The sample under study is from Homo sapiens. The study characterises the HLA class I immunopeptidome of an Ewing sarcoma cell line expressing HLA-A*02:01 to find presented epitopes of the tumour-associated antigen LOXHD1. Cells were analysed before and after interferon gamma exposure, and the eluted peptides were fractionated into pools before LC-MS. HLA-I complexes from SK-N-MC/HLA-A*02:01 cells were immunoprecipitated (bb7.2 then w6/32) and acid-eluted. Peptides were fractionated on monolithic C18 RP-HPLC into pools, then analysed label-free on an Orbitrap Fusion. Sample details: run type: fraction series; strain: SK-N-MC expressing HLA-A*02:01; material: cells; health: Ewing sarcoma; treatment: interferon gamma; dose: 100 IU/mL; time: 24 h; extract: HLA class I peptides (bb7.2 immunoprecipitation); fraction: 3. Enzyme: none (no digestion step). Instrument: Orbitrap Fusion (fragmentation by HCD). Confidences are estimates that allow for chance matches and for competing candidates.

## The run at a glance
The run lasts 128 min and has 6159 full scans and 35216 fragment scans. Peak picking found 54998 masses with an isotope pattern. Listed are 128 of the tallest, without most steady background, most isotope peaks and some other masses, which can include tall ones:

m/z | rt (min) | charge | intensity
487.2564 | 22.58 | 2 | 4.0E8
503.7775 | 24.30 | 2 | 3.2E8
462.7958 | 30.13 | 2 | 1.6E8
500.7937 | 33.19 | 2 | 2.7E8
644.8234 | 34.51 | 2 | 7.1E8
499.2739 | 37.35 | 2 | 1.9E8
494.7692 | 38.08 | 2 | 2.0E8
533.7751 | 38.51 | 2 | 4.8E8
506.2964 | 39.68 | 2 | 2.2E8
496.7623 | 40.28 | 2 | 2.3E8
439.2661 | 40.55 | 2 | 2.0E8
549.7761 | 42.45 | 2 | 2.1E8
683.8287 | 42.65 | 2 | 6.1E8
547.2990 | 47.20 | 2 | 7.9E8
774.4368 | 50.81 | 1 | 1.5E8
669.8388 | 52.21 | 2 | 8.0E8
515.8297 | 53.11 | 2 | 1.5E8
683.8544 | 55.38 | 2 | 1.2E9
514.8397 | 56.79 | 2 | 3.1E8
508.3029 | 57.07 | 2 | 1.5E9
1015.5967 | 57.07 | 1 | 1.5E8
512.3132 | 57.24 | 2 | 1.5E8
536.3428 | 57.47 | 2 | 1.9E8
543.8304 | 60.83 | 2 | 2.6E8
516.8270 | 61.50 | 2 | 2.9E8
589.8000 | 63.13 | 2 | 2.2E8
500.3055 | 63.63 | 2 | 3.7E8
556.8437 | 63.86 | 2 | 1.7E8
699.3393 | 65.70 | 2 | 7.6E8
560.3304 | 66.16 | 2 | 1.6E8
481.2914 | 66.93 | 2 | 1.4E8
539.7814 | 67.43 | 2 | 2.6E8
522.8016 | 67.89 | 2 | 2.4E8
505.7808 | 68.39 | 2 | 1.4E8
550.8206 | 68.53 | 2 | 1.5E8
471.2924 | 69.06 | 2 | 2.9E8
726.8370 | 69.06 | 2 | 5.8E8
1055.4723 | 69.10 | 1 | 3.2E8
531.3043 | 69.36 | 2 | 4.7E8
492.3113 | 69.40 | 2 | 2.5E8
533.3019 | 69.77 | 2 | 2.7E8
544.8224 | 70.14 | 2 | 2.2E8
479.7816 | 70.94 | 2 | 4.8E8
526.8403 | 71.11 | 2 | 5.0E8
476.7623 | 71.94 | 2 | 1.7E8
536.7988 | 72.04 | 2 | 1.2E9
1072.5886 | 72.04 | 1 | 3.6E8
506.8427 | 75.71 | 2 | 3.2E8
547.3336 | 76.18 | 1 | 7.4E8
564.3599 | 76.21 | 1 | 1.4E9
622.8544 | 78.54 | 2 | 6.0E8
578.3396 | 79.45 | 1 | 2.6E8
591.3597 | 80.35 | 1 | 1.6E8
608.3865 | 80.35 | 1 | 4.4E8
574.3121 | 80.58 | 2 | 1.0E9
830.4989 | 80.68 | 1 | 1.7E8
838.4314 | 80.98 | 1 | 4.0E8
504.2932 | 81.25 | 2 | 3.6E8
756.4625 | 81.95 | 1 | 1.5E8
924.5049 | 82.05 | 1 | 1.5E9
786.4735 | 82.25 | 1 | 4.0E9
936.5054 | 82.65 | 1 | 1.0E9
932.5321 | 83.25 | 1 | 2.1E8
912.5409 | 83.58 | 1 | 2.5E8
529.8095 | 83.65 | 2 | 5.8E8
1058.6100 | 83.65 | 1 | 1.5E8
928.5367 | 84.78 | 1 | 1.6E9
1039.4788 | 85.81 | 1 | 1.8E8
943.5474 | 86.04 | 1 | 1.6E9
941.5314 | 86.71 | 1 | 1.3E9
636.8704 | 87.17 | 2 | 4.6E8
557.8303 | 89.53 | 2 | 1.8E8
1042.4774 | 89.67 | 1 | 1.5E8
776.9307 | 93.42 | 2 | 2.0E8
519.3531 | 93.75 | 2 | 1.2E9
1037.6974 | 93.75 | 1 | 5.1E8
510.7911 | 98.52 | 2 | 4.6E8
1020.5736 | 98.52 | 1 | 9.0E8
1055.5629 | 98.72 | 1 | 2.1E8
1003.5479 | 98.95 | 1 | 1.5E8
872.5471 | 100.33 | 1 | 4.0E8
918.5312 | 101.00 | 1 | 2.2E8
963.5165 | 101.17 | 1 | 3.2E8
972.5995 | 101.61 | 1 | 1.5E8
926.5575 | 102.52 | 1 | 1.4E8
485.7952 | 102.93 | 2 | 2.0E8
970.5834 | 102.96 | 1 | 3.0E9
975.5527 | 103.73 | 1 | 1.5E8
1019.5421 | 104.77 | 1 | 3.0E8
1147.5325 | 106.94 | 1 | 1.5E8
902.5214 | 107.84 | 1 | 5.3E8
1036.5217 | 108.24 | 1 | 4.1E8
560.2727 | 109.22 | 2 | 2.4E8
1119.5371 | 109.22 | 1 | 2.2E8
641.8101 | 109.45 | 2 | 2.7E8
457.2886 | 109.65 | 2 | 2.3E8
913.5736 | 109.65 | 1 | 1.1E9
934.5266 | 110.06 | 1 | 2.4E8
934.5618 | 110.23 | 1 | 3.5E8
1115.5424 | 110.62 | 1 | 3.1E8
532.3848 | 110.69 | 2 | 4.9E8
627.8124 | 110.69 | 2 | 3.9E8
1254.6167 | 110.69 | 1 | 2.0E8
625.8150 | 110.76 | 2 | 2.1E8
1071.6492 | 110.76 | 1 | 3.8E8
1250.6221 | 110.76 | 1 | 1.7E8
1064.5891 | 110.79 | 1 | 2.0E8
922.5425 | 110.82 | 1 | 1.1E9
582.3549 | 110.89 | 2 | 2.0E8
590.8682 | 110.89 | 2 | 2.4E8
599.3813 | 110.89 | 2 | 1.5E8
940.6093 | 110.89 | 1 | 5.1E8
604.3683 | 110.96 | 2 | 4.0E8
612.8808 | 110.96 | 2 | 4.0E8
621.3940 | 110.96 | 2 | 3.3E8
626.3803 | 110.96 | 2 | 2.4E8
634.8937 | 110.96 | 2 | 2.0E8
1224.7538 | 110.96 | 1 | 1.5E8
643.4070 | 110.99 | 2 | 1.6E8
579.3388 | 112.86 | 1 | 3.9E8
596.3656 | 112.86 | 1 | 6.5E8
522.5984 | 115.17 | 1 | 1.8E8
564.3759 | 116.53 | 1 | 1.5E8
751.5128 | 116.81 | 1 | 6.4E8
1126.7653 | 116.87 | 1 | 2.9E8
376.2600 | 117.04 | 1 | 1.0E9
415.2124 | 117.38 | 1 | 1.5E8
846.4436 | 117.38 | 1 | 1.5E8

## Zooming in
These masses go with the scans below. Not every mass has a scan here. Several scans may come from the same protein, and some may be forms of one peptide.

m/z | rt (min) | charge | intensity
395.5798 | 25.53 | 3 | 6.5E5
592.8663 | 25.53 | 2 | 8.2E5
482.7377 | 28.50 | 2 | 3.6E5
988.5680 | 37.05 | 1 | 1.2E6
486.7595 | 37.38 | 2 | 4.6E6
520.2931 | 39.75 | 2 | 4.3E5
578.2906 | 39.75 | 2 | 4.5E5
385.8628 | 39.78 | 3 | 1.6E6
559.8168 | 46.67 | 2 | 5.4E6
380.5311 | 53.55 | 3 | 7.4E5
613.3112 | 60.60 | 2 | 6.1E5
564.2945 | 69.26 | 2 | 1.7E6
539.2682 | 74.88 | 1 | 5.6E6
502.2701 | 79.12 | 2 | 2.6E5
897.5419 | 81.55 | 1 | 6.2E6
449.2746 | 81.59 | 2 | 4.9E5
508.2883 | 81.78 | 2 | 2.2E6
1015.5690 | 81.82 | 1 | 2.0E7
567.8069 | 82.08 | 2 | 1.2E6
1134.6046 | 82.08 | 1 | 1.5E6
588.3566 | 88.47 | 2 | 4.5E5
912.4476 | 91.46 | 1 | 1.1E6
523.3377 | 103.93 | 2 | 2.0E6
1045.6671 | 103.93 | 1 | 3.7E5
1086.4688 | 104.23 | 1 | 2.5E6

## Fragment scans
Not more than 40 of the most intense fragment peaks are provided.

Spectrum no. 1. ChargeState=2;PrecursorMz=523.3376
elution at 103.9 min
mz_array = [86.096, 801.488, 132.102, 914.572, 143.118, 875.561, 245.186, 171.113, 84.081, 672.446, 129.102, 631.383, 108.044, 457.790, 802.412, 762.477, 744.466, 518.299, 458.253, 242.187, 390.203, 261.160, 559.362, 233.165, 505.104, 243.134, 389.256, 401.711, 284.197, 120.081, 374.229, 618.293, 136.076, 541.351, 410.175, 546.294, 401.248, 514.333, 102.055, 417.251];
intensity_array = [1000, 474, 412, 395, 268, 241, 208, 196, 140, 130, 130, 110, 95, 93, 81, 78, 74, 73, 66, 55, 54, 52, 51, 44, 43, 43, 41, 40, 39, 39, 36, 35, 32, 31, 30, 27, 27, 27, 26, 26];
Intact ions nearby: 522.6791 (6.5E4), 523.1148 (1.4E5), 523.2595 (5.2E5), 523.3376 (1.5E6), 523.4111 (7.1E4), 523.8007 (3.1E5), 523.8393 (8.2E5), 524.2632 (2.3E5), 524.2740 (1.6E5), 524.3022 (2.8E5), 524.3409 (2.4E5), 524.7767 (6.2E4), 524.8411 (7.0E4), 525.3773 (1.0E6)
Proposed peptide: AVIKFLELL
Confidence: 0.99
Protein: DNA mismatch repair protein Msh2 (MSH2, P43246)
Assignments:
* 84.08 = imm(K-NH3)
* 86.10 = imm(L/I)
* 102.06 = imm(E)
* 120.08 = imm(F)
* 132.10 = y1
* 143.12 = a2
* 171.11 = b2
* 233.17 = int. FL-CO
* 242.19 = int. IK
* 243.13 = int. LE
* 245.19 = y2
* 261.16 = int. FL
* 284.20 = b3
* 374.23 = y3
* 389.26 = int. IKF
* 390.20 = int. FLE
* 401.25 = b7++
* 457.79 = b8++
* 514.33 = p-H2O++
* 518.30 = int. KFLE
* 541.35 = b5-H2O
* 559.36 = b5
* 672.45 = b6
* 744.47 = y6-H2O
* 762.48 = y6
* 801.49 = b7
* 875.56 = y7
* 914.57 = b8

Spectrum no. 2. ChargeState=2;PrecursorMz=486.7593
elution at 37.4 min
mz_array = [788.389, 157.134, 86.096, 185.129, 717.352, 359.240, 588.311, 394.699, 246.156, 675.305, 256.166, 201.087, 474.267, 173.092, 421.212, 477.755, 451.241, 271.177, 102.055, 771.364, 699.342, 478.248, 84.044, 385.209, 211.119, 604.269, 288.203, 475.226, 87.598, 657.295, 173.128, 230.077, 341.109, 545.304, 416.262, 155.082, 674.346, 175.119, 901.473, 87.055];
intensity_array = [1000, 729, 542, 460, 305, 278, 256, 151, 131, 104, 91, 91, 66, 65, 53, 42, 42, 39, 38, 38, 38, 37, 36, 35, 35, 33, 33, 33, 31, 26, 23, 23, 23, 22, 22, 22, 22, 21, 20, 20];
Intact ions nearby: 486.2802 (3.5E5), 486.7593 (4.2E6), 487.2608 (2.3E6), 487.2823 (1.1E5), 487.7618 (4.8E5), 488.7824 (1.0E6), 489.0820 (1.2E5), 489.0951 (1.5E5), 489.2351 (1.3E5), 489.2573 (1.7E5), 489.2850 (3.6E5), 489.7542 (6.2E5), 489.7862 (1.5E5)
Proposed peptide: ALAENDARL
Confidence: 0.99
Protein: RIPOR family member 3 (RIPOR3, Q96MK2)
Assignments:
* 84.04 = imm(E-H2O)
* 86.10 = imm(L/I)
* 87.06 = imm(N)
* 102.06 = imm(E)
* 157.13 = a2
* 173.09 = int. AE-CO
* 185.13 = b2
* 201.09 = int. AE
* 230.08 = int. ND
* 256.17 = b3
* 271.18 = y2-NH3
* 288.20 = y2
* 359.24 = y3
* 385.21 = b4
* 394.70 = y7++
* 421.21 = b8++
* 451.24 = y8++
* 474.27 = y4
* 477.76 = p-H2O++
* 478.25 = p-NH3++
* 588.31 = y5
* 699.34 = y6-H2O
* 717.35 = y6
* 771.36 = y7-NH3
* 788.39 = y7
* 901.47 = y8

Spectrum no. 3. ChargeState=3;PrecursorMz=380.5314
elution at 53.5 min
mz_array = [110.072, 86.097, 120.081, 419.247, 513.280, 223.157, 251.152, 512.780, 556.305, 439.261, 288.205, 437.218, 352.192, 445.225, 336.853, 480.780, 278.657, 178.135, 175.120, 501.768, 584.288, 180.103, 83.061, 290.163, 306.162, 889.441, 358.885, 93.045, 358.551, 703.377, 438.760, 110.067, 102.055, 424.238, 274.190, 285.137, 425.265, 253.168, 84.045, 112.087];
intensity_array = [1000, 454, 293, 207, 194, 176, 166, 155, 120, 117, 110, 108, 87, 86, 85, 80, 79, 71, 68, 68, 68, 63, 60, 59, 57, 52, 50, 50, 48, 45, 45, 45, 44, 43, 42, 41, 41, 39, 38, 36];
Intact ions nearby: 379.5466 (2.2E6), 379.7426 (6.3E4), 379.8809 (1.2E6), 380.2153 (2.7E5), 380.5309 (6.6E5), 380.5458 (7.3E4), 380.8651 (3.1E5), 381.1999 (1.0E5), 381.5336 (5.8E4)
Proposed peptide: HLGEFHIRM
Confidence: 0.99
Protein: RIPOR family member 3 (RIPOR3, Q96MK2)
Assignments:
* 84.05 = imm(E-H2O)
* 86.10 = imm(L/I)
* 102.06 = imm(E)
* 110.07 = imm(H)
* 112.09 = imm(R-NH3)
* 120.08 = imm(F)
* 223.16 = a2
* 251.15 = b2
* 278.66 = y4++
* 285.14 = int. FH
* 290.16 = b3-H2O
* 306.16 = y2
* 352.19 = y5++
* 419.25 = y3
* 437.22 = b4
* 445.23 = y7++
* 501.77 = y8++
* 556.31 = y4
* 584.29 = b5
* 703.38 = y5
* 889.44 = y7

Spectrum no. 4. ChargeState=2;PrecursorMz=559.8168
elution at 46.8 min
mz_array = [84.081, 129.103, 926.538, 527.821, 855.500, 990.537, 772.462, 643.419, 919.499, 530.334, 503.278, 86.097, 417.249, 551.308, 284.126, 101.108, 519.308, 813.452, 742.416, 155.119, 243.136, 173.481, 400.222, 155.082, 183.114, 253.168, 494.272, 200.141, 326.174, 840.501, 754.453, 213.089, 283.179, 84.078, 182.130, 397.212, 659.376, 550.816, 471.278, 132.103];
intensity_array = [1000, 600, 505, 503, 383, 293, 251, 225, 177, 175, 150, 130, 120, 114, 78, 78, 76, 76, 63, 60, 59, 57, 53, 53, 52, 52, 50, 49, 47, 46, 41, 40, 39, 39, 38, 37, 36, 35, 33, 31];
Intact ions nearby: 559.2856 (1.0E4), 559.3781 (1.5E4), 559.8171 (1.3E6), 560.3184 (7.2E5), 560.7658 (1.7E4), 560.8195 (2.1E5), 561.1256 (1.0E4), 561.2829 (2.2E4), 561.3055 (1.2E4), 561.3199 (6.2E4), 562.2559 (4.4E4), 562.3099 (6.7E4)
Proposed peptide: KAM[+15.9949]ELIREL
Confidence: 0.99
Protein: DNA replication complex GINS protein PSF1 (GINS1, Q14691)
Assignments:
* 84.08 = imm(K-NH3)
* 86.10 = imm(L/I)
* 101.11 = a1
* 132.10 = y1
* 182.13 = b2-H2O
* 183.11 = b2-NH3
* 200.14 = b2
* 243.14 = y2-H2O
* 283.18 = b3-CH4SO
* 400.22 = y3-NH3
* 417.25 = y3
* 494.27 = b8++
* 527.82 = p-CH4SO++
* 530.33 = y4
* 550.82 = p-H2O++
* 551.31 = p-NH3++
* 643.42 = y5
* 754.45 = y6-H2O
* 772.46 = y6
* 855.50 = y7-CH4SO
* 919.50 = y7
* 926.54 = y8-CH4SO
* 990.54 = y8

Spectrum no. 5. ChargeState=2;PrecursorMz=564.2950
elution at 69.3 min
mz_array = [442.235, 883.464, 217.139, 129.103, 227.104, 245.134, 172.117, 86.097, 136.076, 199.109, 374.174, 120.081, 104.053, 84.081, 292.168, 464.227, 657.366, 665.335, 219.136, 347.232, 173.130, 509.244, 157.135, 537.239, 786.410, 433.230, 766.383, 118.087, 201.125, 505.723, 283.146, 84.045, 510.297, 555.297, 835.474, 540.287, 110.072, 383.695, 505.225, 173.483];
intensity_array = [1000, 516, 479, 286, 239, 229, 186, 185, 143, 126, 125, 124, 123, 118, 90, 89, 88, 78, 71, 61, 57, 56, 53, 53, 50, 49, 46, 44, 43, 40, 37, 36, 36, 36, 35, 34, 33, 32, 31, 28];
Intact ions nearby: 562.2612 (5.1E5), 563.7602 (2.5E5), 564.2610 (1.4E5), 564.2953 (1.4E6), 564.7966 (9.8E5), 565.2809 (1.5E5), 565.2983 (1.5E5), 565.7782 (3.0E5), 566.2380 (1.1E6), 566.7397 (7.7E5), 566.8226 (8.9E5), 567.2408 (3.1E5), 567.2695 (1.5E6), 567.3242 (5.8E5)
Proposed peptide: MLPEFYKTV
Confidence: 0.99
Protein: Cullin-associated NEDD8-dissociated protein 1 (CAND1, Q86VP6)
Assignments:
* 84.05 = imm(E-H2O)
* 84.08 = imm(K-NH3)
* 86.10 = imm(L/I)
* 104.05 = imm(M)
* 118.09 = y1
* 120.08 = imm(F)
* 136.08 = imm(Y)
* 199.11 = int. PE-CO
* 201.13 = y2-H2O
* 217.14 = a2
* 219.14 = y2
* 227.10 = int. PE
* 245.13 = b2
* 292.17 = int. YK
* 347.23 = y3
* 374.17 = int. PEF
* 433.23 = y7-H2O++
* 442.24 = y7++
* 510.30 = y4
* 537.24 = int. PEFY
* 540.29 = int. FYKT
* 555.30 = p-H2O++
* 657.37 = y5
* 665.34 = int. PEFYK
* 766.38 = int. PEFYKT
* 786.41 = y6
* 883.46 = y7

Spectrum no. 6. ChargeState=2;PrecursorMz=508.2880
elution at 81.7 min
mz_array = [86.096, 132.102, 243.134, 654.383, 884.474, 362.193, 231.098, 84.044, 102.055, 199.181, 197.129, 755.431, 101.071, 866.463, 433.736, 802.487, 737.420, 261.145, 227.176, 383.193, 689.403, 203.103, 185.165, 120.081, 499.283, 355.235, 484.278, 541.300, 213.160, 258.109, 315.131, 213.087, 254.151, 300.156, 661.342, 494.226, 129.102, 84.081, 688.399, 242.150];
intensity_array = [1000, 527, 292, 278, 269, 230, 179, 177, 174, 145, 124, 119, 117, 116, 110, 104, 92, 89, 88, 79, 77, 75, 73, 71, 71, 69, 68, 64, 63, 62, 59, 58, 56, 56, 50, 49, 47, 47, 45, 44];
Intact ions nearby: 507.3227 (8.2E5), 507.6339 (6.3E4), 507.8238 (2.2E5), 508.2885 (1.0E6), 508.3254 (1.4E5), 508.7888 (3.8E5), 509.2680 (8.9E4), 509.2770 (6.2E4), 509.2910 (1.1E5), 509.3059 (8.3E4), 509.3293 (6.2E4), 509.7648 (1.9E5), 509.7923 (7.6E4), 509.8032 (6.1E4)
Proposed peptide: LLQEGLTEL
Confidence: 0.99
Protein: Conserved oligomeric Golgi complex subunit 4 (COG4, Q9H9E3)
Assignments:
* 84.04 = imm(E-H2O)
* 86.10 = imm(L/I)
* 101.07 = imm(Q)
* 102.06 = imm(E)
* 132.10 = y1
* 199.18 = a2
* 203.10 = int. TE-CO
* 213.09 = int. TE-H2O
* 227.18 = b2
* 231.10 = int. TE
* 242.15 = int. LQ
* 243.13 = y2-H2O
* 258.11 = int. QE
* 261.15 = y2
* 300.16 = int. EGL
* 315.13 = int. QEG
* 355.24 = b3
* 362.19 = y3
* 484.28 = b4
* 499.28 = p-H2O++
* 541.30 = b5
* 654.38 = b6
* 661.34 = y6
* 737.42 = b7-H2O
* 755.43 = b7
* 866.46 = b8-H2O
* 884.47 = b8

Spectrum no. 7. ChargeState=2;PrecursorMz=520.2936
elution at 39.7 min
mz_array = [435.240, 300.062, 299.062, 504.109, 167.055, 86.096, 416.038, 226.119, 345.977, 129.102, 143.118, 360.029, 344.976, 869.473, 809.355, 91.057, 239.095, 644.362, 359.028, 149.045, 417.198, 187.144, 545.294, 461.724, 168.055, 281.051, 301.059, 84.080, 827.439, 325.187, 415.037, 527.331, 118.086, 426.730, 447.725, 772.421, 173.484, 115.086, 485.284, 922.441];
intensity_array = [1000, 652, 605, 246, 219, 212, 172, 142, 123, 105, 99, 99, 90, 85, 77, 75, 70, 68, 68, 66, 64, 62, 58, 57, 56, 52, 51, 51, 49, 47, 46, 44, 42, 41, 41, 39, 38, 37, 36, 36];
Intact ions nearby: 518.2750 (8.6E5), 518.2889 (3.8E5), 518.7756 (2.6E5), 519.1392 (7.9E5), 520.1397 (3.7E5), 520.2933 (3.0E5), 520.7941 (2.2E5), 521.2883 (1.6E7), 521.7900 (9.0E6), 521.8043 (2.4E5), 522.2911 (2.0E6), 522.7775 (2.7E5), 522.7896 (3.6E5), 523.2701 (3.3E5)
Proposed peptide: GLPQVKPETA
Confidence: 0.99
Protein: SR-related and CTD-associated factor 4 (SCAF4, O95104)
Assignments:
* 84.08 = imm(K-NH3)
* 86.10 = imm(L/I)
* 143.12 = a2
* 325.19 = int. PQV
* 417.20 = y4
* 426.73 = y8-NH3++
* 435.24 = y8++
* 545.29 = y5
* 644.36 = y6
* 772.42 = y7
* 869.47 = y8

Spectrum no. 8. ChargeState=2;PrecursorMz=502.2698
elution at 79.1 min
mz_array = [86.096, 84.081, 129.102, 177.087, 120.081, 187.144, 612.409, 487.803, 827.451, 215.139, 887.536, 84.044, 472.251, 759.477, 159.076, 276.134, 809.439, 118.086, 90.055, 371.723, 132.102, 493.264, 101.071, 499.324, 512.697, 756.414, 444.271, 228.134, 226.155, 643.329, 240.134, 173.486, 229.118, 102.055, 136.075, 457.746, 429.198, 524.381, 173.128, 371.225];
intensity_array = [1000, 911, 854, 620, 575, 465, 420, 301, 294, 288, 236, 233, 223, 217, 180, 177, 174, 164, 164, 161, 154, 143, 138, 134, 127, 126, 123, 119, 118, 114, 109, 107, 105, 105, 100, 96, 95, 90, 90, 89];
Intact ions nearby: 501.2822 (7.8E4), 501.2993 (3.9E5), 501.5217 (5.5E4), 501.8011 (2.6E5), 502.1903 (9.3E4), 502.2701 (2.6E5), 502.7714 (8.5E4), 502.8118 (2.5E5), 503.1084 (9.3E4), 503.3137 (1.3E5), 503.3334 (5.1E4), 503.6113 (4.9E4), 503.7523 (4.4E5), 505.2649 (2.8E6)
Proposed peptide: TLLGEELASA
Confidence: 0.99
Protein: Calcium-binding and coiled-coil domain-containing protein 1 (CALCOCO1, Q9P1Z2)
Assignments:
* 84.04 = imm(E-H2O)
* 86.10 = imm(L/I)
* 90.06 = y1
* 102.06 = imm(E)
* 159.08 = y2-H2O
* 177.09 = y2
* 187.14 = a2
* 215.14 = b2
* 429.20 = int. LGEE
* 493.26 = p-H2O++
* 643.33 = b6
* 756.41 = b7
* 809.44 = b8-H2O
* 827.45 = b8

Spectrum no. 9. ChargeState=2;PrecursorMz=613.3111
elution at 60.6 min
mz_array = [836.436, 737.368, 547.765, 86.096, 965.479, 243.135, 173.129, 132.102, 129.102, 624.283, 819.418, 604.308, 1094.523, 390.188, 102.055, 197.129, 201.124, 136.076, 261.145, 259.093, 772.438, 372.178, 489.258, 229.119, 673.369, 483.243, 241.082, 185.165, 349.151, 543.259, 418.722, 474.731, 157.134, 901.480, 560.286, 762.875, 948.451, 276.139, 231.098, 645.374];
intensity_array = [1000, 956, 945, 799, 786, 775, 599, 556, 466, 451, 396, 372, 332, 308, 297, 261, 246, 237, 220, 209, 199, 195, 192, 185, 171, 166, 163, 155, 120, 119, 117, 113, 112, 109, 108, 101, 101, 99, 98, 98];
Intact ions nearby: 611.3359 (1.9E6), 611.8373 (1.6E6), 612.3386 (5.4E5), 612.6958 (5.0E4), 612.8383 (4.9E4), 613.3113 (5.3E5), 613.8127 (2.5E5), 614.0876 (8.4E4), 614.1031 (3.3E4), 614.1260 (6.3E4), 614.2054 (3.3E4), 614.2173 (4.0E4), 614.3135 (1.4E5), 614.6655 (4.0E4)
Proposed peptide: KM[+15.9949]YGQIVEEL
Confidence: 0.99
Protein: Transcription factor HIVEP2 (HIVEP2, P31629)
Assignments:
* 86.10 = imm(L/I)
* 102.06 = imm(E)
* 132.10 = y1
* 136.08 = imm(Y)
* 201.12 = int. VE-CO
* 229.12 = int. VE
* 231.10 = int. EE-CO
* 241.08 = int. EE-H2O
* 243.14 = y2-H2O
* 259.09 = int. EE
* 261.15 = y2
* 276.14 = b2
* 349.15 = int. YGQ
* 372.18 = y3-H2O
* 390.19 = y3
* 418.72 = b7++
* 474.73 = b8-NH3++
* 483.24 = b8++
* 489.26 = y4
* 547.77 = b9++
* 560.29 = b5-CH4SO
* 604.31 = p-H2O++
* 624.28 = b5
* 673.37 = b6-CH4SO
* 737.37 = b6
* 772.44 = b7-CH4SO
* 819.42 = b7-NH3
* 836.44 = b7
* 901.48 = b8-CH4SO
* 948.45 = b8-NH3
* 965.48 = b8
* 1094.52 = b9

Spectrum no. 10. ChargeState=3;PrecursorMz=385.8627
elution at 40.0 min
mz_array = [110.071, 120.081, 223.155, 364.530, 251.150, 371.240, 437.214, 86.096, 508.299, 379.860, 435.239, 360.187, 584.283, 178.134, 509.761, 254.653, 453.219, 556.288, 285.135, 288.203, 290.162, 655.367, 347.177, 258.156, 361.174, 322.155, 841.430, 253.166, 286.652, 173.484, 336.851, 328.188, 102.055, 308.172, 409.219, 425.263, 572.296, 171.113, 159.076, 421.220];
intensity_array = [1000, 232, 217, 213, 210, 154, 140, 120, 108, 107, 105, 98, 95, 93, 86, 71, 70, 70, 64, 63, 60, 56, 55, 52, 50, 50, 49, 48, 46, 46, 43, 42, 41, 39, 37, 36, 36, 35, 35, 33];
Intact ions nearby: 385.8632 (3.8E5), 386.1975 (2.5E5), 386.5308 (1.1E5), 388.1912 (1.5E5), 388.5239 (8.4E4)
Against scan 3, the neutral mass is about 15.99 Da heavier. The peaks in common include that scan's b2, b4 and b5. Shifted by that mass, divided by the ion's charge: that scan's y2 to 322.16, y3 to 435.24, y4 to 572.30, y4++ to 286.65, y5++ to 360.19.
Proposed peptide: HLGEFHIRM[+15.9949]
Confidence: 0.99
Protein: RIPOR family member 3 (RIPOR3, Q96MK2)
Assignments:
* 86.10 = imm(L/I)
* 102.06 = imm(E)
* 110.07 = imm(H)
* 120.08 = imm(F)
* 171.11 = int. LG
* 223.16 = a2
* 251.15 = b2
* 254.65 = y4-CH4SO++
* 258.16 = y2-CH4SO
* 285.14 = int. FH
* 286.65 = y4++
* 290.16 = b3-H2O
* 308.17 = b3
* 322.16 = y2
* 328.19 = y5-CH4SO++
* 360.19 = y5++
* 361.17 = b6++
* 364.53 = p-CH4SO+++
* 371.24 = y3-CH4SO
* 379.86 = p-H2O+++
* 409.22 = a4
* 421.22 = y7-CH4SO++
* 435.24 = y3
* 437.21 = b4
* 453.22 = y7++
* 508.30 = y4-CH4SO
* 509.76 = y8++
* 556.29 = a5
* 572.30 = y4
* 584.28 = b5
* 655.37 = y5-CH4SO
* 841.43 = y7-CH4SO

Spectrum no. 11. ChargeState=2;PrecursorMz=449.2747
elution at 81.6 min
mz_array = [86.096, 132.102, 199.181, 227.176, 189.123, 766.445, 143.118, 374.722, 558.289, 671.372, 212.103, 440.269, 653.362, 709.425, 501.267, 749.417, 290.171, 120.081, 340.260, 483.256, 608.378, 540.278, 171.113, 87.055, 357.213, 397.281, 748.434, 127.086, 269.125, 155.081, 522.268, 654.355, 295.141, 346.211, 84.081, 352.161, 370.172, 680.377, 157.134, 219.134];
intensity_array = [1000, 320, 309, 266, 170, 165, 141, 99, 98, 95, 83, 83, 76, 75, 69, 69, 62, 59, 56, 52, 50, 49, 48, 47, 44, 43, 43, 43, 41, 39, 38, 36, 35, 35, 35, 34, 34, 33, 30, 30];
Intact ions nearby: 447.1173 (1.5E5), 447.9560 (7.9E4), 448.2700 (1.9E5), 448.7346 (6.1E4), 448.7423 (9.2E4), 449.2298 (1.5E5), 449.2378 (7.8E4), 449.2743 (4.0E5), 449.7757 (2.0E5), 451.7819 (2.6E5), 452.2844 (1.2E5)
Proposed peptide: ILLGPNTGL
Confidence: 0.99
Protein: Mitochondrial import receptor subunit TOM22 homolog (TOMM22, Q9NS69)
Assignments:
* 86.10 = imm(L/I)
* 87.06 = imm(N)
* 127.09 = int. GP-CO
* 132.10 = y1
* 155.08 = int. GP
* 171.11 = y2-H2O
* 189.12 = y2
* 199.18 = a2
* 212.10 = int. PN
* 227.18 = b2
* 269.13 = int. GPN
* 290.17 = y3
* 340.26 = b3
* 370.17 = int. GPNT
* 397.28 = b4
* 440.27 = p-H2O++
* 483.26 = y5-H2O
* 501.27 = y5
* 540.28 = y6-H2O
* 558.29 = y6
* 608.38 = b6
* 653.36 = y7-H2O
* 671.37 = y7
* 709.43 = b7
* 748.43 = b8-H2O
* 749.42 = b8-NH3
* 766.45 = b8

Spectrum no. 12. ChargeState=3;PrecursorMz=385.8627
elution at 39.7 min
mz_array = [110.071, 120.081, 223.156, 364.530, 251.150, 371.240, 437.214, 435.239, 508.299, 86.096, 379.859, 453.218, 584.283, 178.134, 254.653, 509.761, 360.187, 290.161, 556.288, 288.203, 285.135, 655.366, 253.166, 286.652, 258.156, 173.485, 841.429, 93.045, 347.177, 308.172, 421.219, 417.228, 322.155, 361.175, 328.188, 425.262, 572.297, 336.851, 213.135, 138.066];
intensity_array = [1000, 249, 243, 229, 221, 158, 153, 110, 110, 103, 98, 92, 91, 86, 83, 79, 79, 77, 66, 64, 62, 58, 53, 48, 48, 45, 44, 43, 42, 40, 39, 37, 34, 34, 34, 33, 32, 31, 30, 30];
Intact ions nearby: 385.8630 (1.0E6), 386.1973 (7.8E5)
Same precursor as scan 10 and at about the same time. Shared peaks include that scan's b6++, y2, y3, y4, y4++, y5++, y7++ and y8++.
Proposed peptide: HLGEFHIRM[+15.9949]
Confidence: 0.99
Protein: RIPOR family member 3 (RIPOR3, Q96MK2)
Assignments:
* 86.10 = imm(L/I)
* 110.07 = imm(H)
* 120.08 = imm(F)
* 223.16 = a2
* 251.15 = b2
* 254.65 = y4-CH4SO++
* 258.16 = y2-CH4SO
* 285.14 = int. FH
* 286.65 = y4++
* 290.16 = b3-H2O
* 308.17 = b3
* 322.16 = y2
* 328.19 = y5-CH4SO++
* 360.19 = y5++
* 361.18 = b6++
* 364.53 = p-CH4SO+++
* 371.24 = y3-CH4SO
* 379.86 = p-H2O+++
* 417.23 = y3-H2O
* 421.22 = y7-CH4SO++
* 435.24 = y3
* 437.21 = b4
* 453.22 = y7++
* 508.30 = y4-CH4SO
* 509.76 = y8++
* 556.29 = a5
* 572.30 = y4
* 584.28 = b5
* 655.37 = y5-CH4SO
* 841.43 = y7-CH4SO

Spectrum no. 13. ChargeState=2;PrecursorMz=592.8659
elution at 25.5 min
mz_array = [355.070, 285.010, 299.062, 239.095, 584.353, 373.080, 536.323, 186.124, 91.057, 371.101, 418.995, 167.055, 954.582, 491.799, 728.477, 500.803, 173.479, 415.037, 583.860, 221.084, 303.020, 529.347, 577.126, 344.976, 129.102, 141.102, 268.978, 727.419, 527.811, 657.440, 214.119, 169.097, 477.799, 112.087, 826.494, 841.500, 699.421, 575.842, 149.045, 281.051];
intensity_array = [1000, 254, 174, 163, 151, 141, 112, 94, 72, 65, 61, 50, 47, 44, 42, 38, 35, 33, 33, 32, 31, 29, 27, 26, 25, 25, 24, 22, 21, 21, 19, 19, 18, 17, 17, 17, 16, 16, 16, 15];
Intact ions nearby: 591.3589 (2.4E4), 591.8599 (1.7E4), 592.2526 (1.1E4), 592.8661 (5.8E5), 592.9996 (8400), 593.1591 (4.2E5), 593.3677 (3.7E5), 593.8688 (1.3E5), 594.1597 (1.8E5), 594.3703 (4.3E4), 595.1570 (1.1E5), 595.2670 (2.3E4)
Proposed peptide: NVSRAKAVRAL
Confidence: 0.99
Protein: Nascent polypeptide-associated complex subunit alpha (NACA, Q13765) (or a close relative)
Assignments:
* 112.09 = imm(R-NH3)
* 186.12 = a2
* 214.12 = b2
* 477.80 = y9-NH3++
* 491.80 = b9++
* 529.35 = y5
* 583.86 = p-H2O++
* 584.35 = p-NH3++
* 657.44 = y6
* 699.42 = a7
* 727.42 = b7
* 728.48 = y7
* 826.49 = b8
* 954.58 = y9-NH3

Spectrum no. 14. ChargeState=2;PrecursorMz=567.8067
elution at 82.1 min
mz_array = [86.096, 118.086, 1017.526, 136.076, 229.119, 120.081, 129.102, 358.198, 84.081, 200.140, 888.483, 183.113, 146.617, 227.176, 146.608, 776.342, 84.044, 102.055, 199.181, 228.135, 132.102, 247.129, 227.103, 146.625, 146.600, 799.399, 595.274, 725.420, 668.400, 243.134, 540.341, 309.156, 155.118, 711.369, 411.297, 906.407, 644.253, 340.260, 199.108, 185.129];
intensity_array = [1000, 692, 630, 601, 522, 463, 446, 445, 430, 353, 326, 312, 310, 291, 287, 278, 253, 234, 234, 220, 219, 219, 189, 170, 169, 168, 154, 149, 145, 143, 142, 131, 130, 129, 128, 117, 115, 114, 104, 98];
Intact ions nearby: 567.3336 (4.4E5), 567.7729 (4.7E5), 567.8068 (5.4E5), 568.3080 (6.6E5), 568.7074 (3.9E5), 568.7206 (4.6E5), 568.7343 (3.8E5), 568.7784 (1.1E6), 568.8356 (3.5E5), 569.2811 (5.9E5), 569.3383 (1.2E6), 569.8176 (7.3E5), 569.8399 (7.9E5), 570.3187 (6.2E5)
Proposed peptide: LLLAEQGYEV
Confidence: 0.99
Protein: Protein sel-1 homolog 1 (SEL1L, Q9UBV2)
Assignments:
* 84.04 = imm(E-H2O)
* 86.10 = imm(L/I)
* 102.06 = imm(E)
* 118.09 = y1
* 136.08 = imm(Y)
* 185.13 = int. LA
* 199.18 = a2
* 227.18 = b2
* 229.12 = y2-H2O
* 247.13 = y2
* 340.26 = b3
* 411.30 = b4
* 540.34 = b5
* 595.27 = y5
* 668.40 = b6
* 725.42 = b7
* 888.48 = b8
* 1017.53 = b9

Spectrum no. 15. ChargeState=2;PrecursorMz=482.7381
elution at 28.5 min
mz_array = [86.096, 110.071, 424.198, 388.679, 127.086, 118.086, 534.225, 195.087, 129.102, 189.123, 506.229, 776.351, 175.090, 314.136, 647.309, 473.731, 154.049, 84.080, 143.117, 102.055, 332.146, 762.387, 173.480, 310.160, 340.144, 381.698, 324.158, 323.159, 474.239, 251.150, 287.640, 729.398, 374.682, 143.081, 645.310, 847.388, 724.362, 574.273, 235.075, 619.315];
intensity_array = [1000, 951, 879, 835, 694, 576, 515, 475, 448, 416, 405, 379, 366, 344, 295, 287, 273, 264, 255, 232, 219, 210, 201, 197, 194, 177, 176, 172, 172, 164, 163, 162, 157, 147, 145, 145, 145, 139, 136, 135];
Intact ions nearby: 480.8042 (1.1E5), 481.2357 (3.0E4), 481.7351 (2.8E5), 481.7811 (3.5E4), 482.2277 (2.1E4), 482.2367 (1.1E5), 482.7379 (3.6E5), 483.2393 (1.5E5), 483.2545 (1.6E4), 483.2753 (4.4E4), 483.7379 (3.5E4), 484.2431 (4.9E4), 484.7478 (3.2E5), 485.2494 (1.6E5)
Proposed peptide: AMHGHLEAV
Confidence: 0.99
Protein: Ankyrin repeat domain-containing protein 16 (ANKRD16, Q6P6B7)
Assignments:
* 86.10 = imm(L/I)
* 102.06 = imm(E)
* 110.07 = imm(H)
* 118.09 = y1
* 175.09 = a2
* 189.12 = y2
* 195.09 = int. HG
* 251.15 = int. HL
* 324.16 = b6++
* 332.15 = int. HGH
* 340.14 = b3
* 381.70 = y7++
* 388.68 = b7++
* 424.20 = b8++
* 473.73 = p-H2O++
* 506.23 = a5
* 534.23 = b5
* 619.32 = a6
* 647.31 = b6
* 762.39 = y7
* 776.35 = b7
* 847.39 = b8

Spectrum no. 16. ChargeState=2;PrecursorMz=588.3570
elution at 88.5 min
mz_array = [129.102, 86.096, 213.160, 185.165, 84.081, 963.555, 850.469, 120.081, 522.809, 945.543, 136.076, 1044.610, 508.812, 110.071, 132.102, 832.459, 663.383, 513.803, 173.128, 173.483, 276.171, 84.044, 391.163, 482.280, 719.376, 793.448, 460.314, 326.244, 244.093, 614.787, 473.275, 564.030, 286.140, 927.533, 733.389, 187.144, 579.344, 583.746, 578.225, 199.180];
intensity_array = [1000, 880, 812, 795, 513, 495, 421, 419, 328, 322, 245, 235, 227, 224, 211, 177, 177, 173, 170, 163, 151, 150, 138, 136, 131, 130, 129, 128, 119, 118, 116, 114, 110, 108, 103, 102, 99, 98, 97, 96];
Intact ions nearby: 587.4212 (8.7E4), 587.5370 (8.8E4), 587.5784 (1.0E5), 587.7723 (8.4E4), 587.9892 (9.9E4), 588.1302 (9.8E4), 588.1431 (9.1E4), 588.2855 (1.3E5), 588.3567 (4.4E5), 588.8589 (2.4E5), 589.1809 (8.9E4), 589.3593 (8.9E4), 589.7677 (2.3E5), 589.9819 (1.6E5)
Proposed peptide: VLIGDAFKTVL
Confidence: 0.99
Protein: Myomesin-2 (MYOM2, P54296)
Assignments:
* 84.08 = imm(K-NH3)
* 86.10 = imm(L/I)
* 120.08 = imm(F)
* 132.10 = y1
* 185.17 = a2
* 213.16 = b2
* 244.09 = int. GDA
* 276.17 = int. FK
* 286.14 = int. IGD
* 326.24 = b3
* 391.16 = int. GDAF
* 460.31 = y4
* 473.28 = b9++
* 482.28 = y9++
* 513.80 = b10-H2O++
* 522.81 = b10++
* 793.45 = y7
* 832.46 = y8-H2O
* 850.47 = y8
* 927.53 = b9-H2O
* 945.54 = b9
* 963.56 = y9
* 1044.61 = b10

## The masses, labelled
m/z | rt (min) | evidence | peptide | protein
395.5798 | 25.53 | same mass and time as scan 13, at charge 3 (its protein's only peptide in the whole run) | NVSRAKAVRAL | NACA (or a close relative) (rests on one peptide)
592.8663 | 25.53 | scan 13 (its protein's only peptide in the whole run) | NVSRAKAVRAL | NACA (or a close relative) (rests on one peptide)
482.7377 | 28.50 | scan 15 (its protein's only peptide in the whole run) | AMHGHLEAV | ANKRD16 (rests on one peptide)
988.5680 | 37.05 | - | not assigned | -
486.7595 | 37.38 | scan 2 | ALAENDARL | RIPOR3
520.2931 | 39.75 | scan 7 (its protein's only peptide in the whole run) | GLPQVKPETA | SCAF4 (rests on one peptide)
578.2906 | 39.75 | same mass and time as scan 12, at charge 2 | HLGEFHIRM[+15.9949] | RIPOR3
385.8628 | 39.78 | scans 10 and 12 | HLGEFHIRM[+15.9949] | RIPOR3
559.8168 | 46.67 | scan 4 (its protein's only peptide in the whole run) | KAM[+15.9949]ELIREL | GINS1 (rests on one peptide)
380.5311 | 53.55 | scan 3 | HLGEFHIRM | RIPOR3
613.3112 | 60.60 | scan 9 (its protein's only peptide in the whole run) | KM[+15.9949]YGQIVEEL | HIVEP2 (rests on one peptide)
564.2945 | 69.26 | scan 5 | MLPEFYKTV | CAND1
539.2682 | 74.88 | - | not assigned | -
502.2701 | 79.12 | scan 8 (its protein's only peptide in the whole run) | TLLGEELASA | CALCOCO1 (rests on one peptide)
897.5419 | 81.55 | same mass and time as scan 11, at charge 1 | ILLGPNTGL | TOMM22
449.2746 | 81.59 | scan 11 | ILLGPNTGL | TOMM22
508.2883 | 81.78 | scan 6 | LLQEGLTEL | COG4
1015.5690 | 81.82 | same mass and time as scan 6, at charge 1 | LLQEGLTEL | COG4
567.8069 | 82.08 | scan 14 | LLLAEQGYEV | SEL1L
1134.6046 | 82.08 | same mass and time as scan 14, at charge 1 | LLLAEQGYEV | SEL1L
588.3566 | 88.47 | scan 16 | VLIGDAFKTVL | MYOM2
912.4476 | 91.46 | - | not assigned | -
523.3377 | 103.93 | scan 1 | AVIKFLELL | MSH2
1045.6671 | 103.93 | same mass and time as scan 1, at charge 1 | AVIKFLELL | MSH2
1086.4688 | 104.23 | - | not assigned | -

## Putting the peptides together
- Scans 2, 3, 10 and 12: 2 peptides of RIPOR family member 3 (RIPOR3, Q96MK2). These scans cover residues 200-208 and 863-871 of its 946 residues.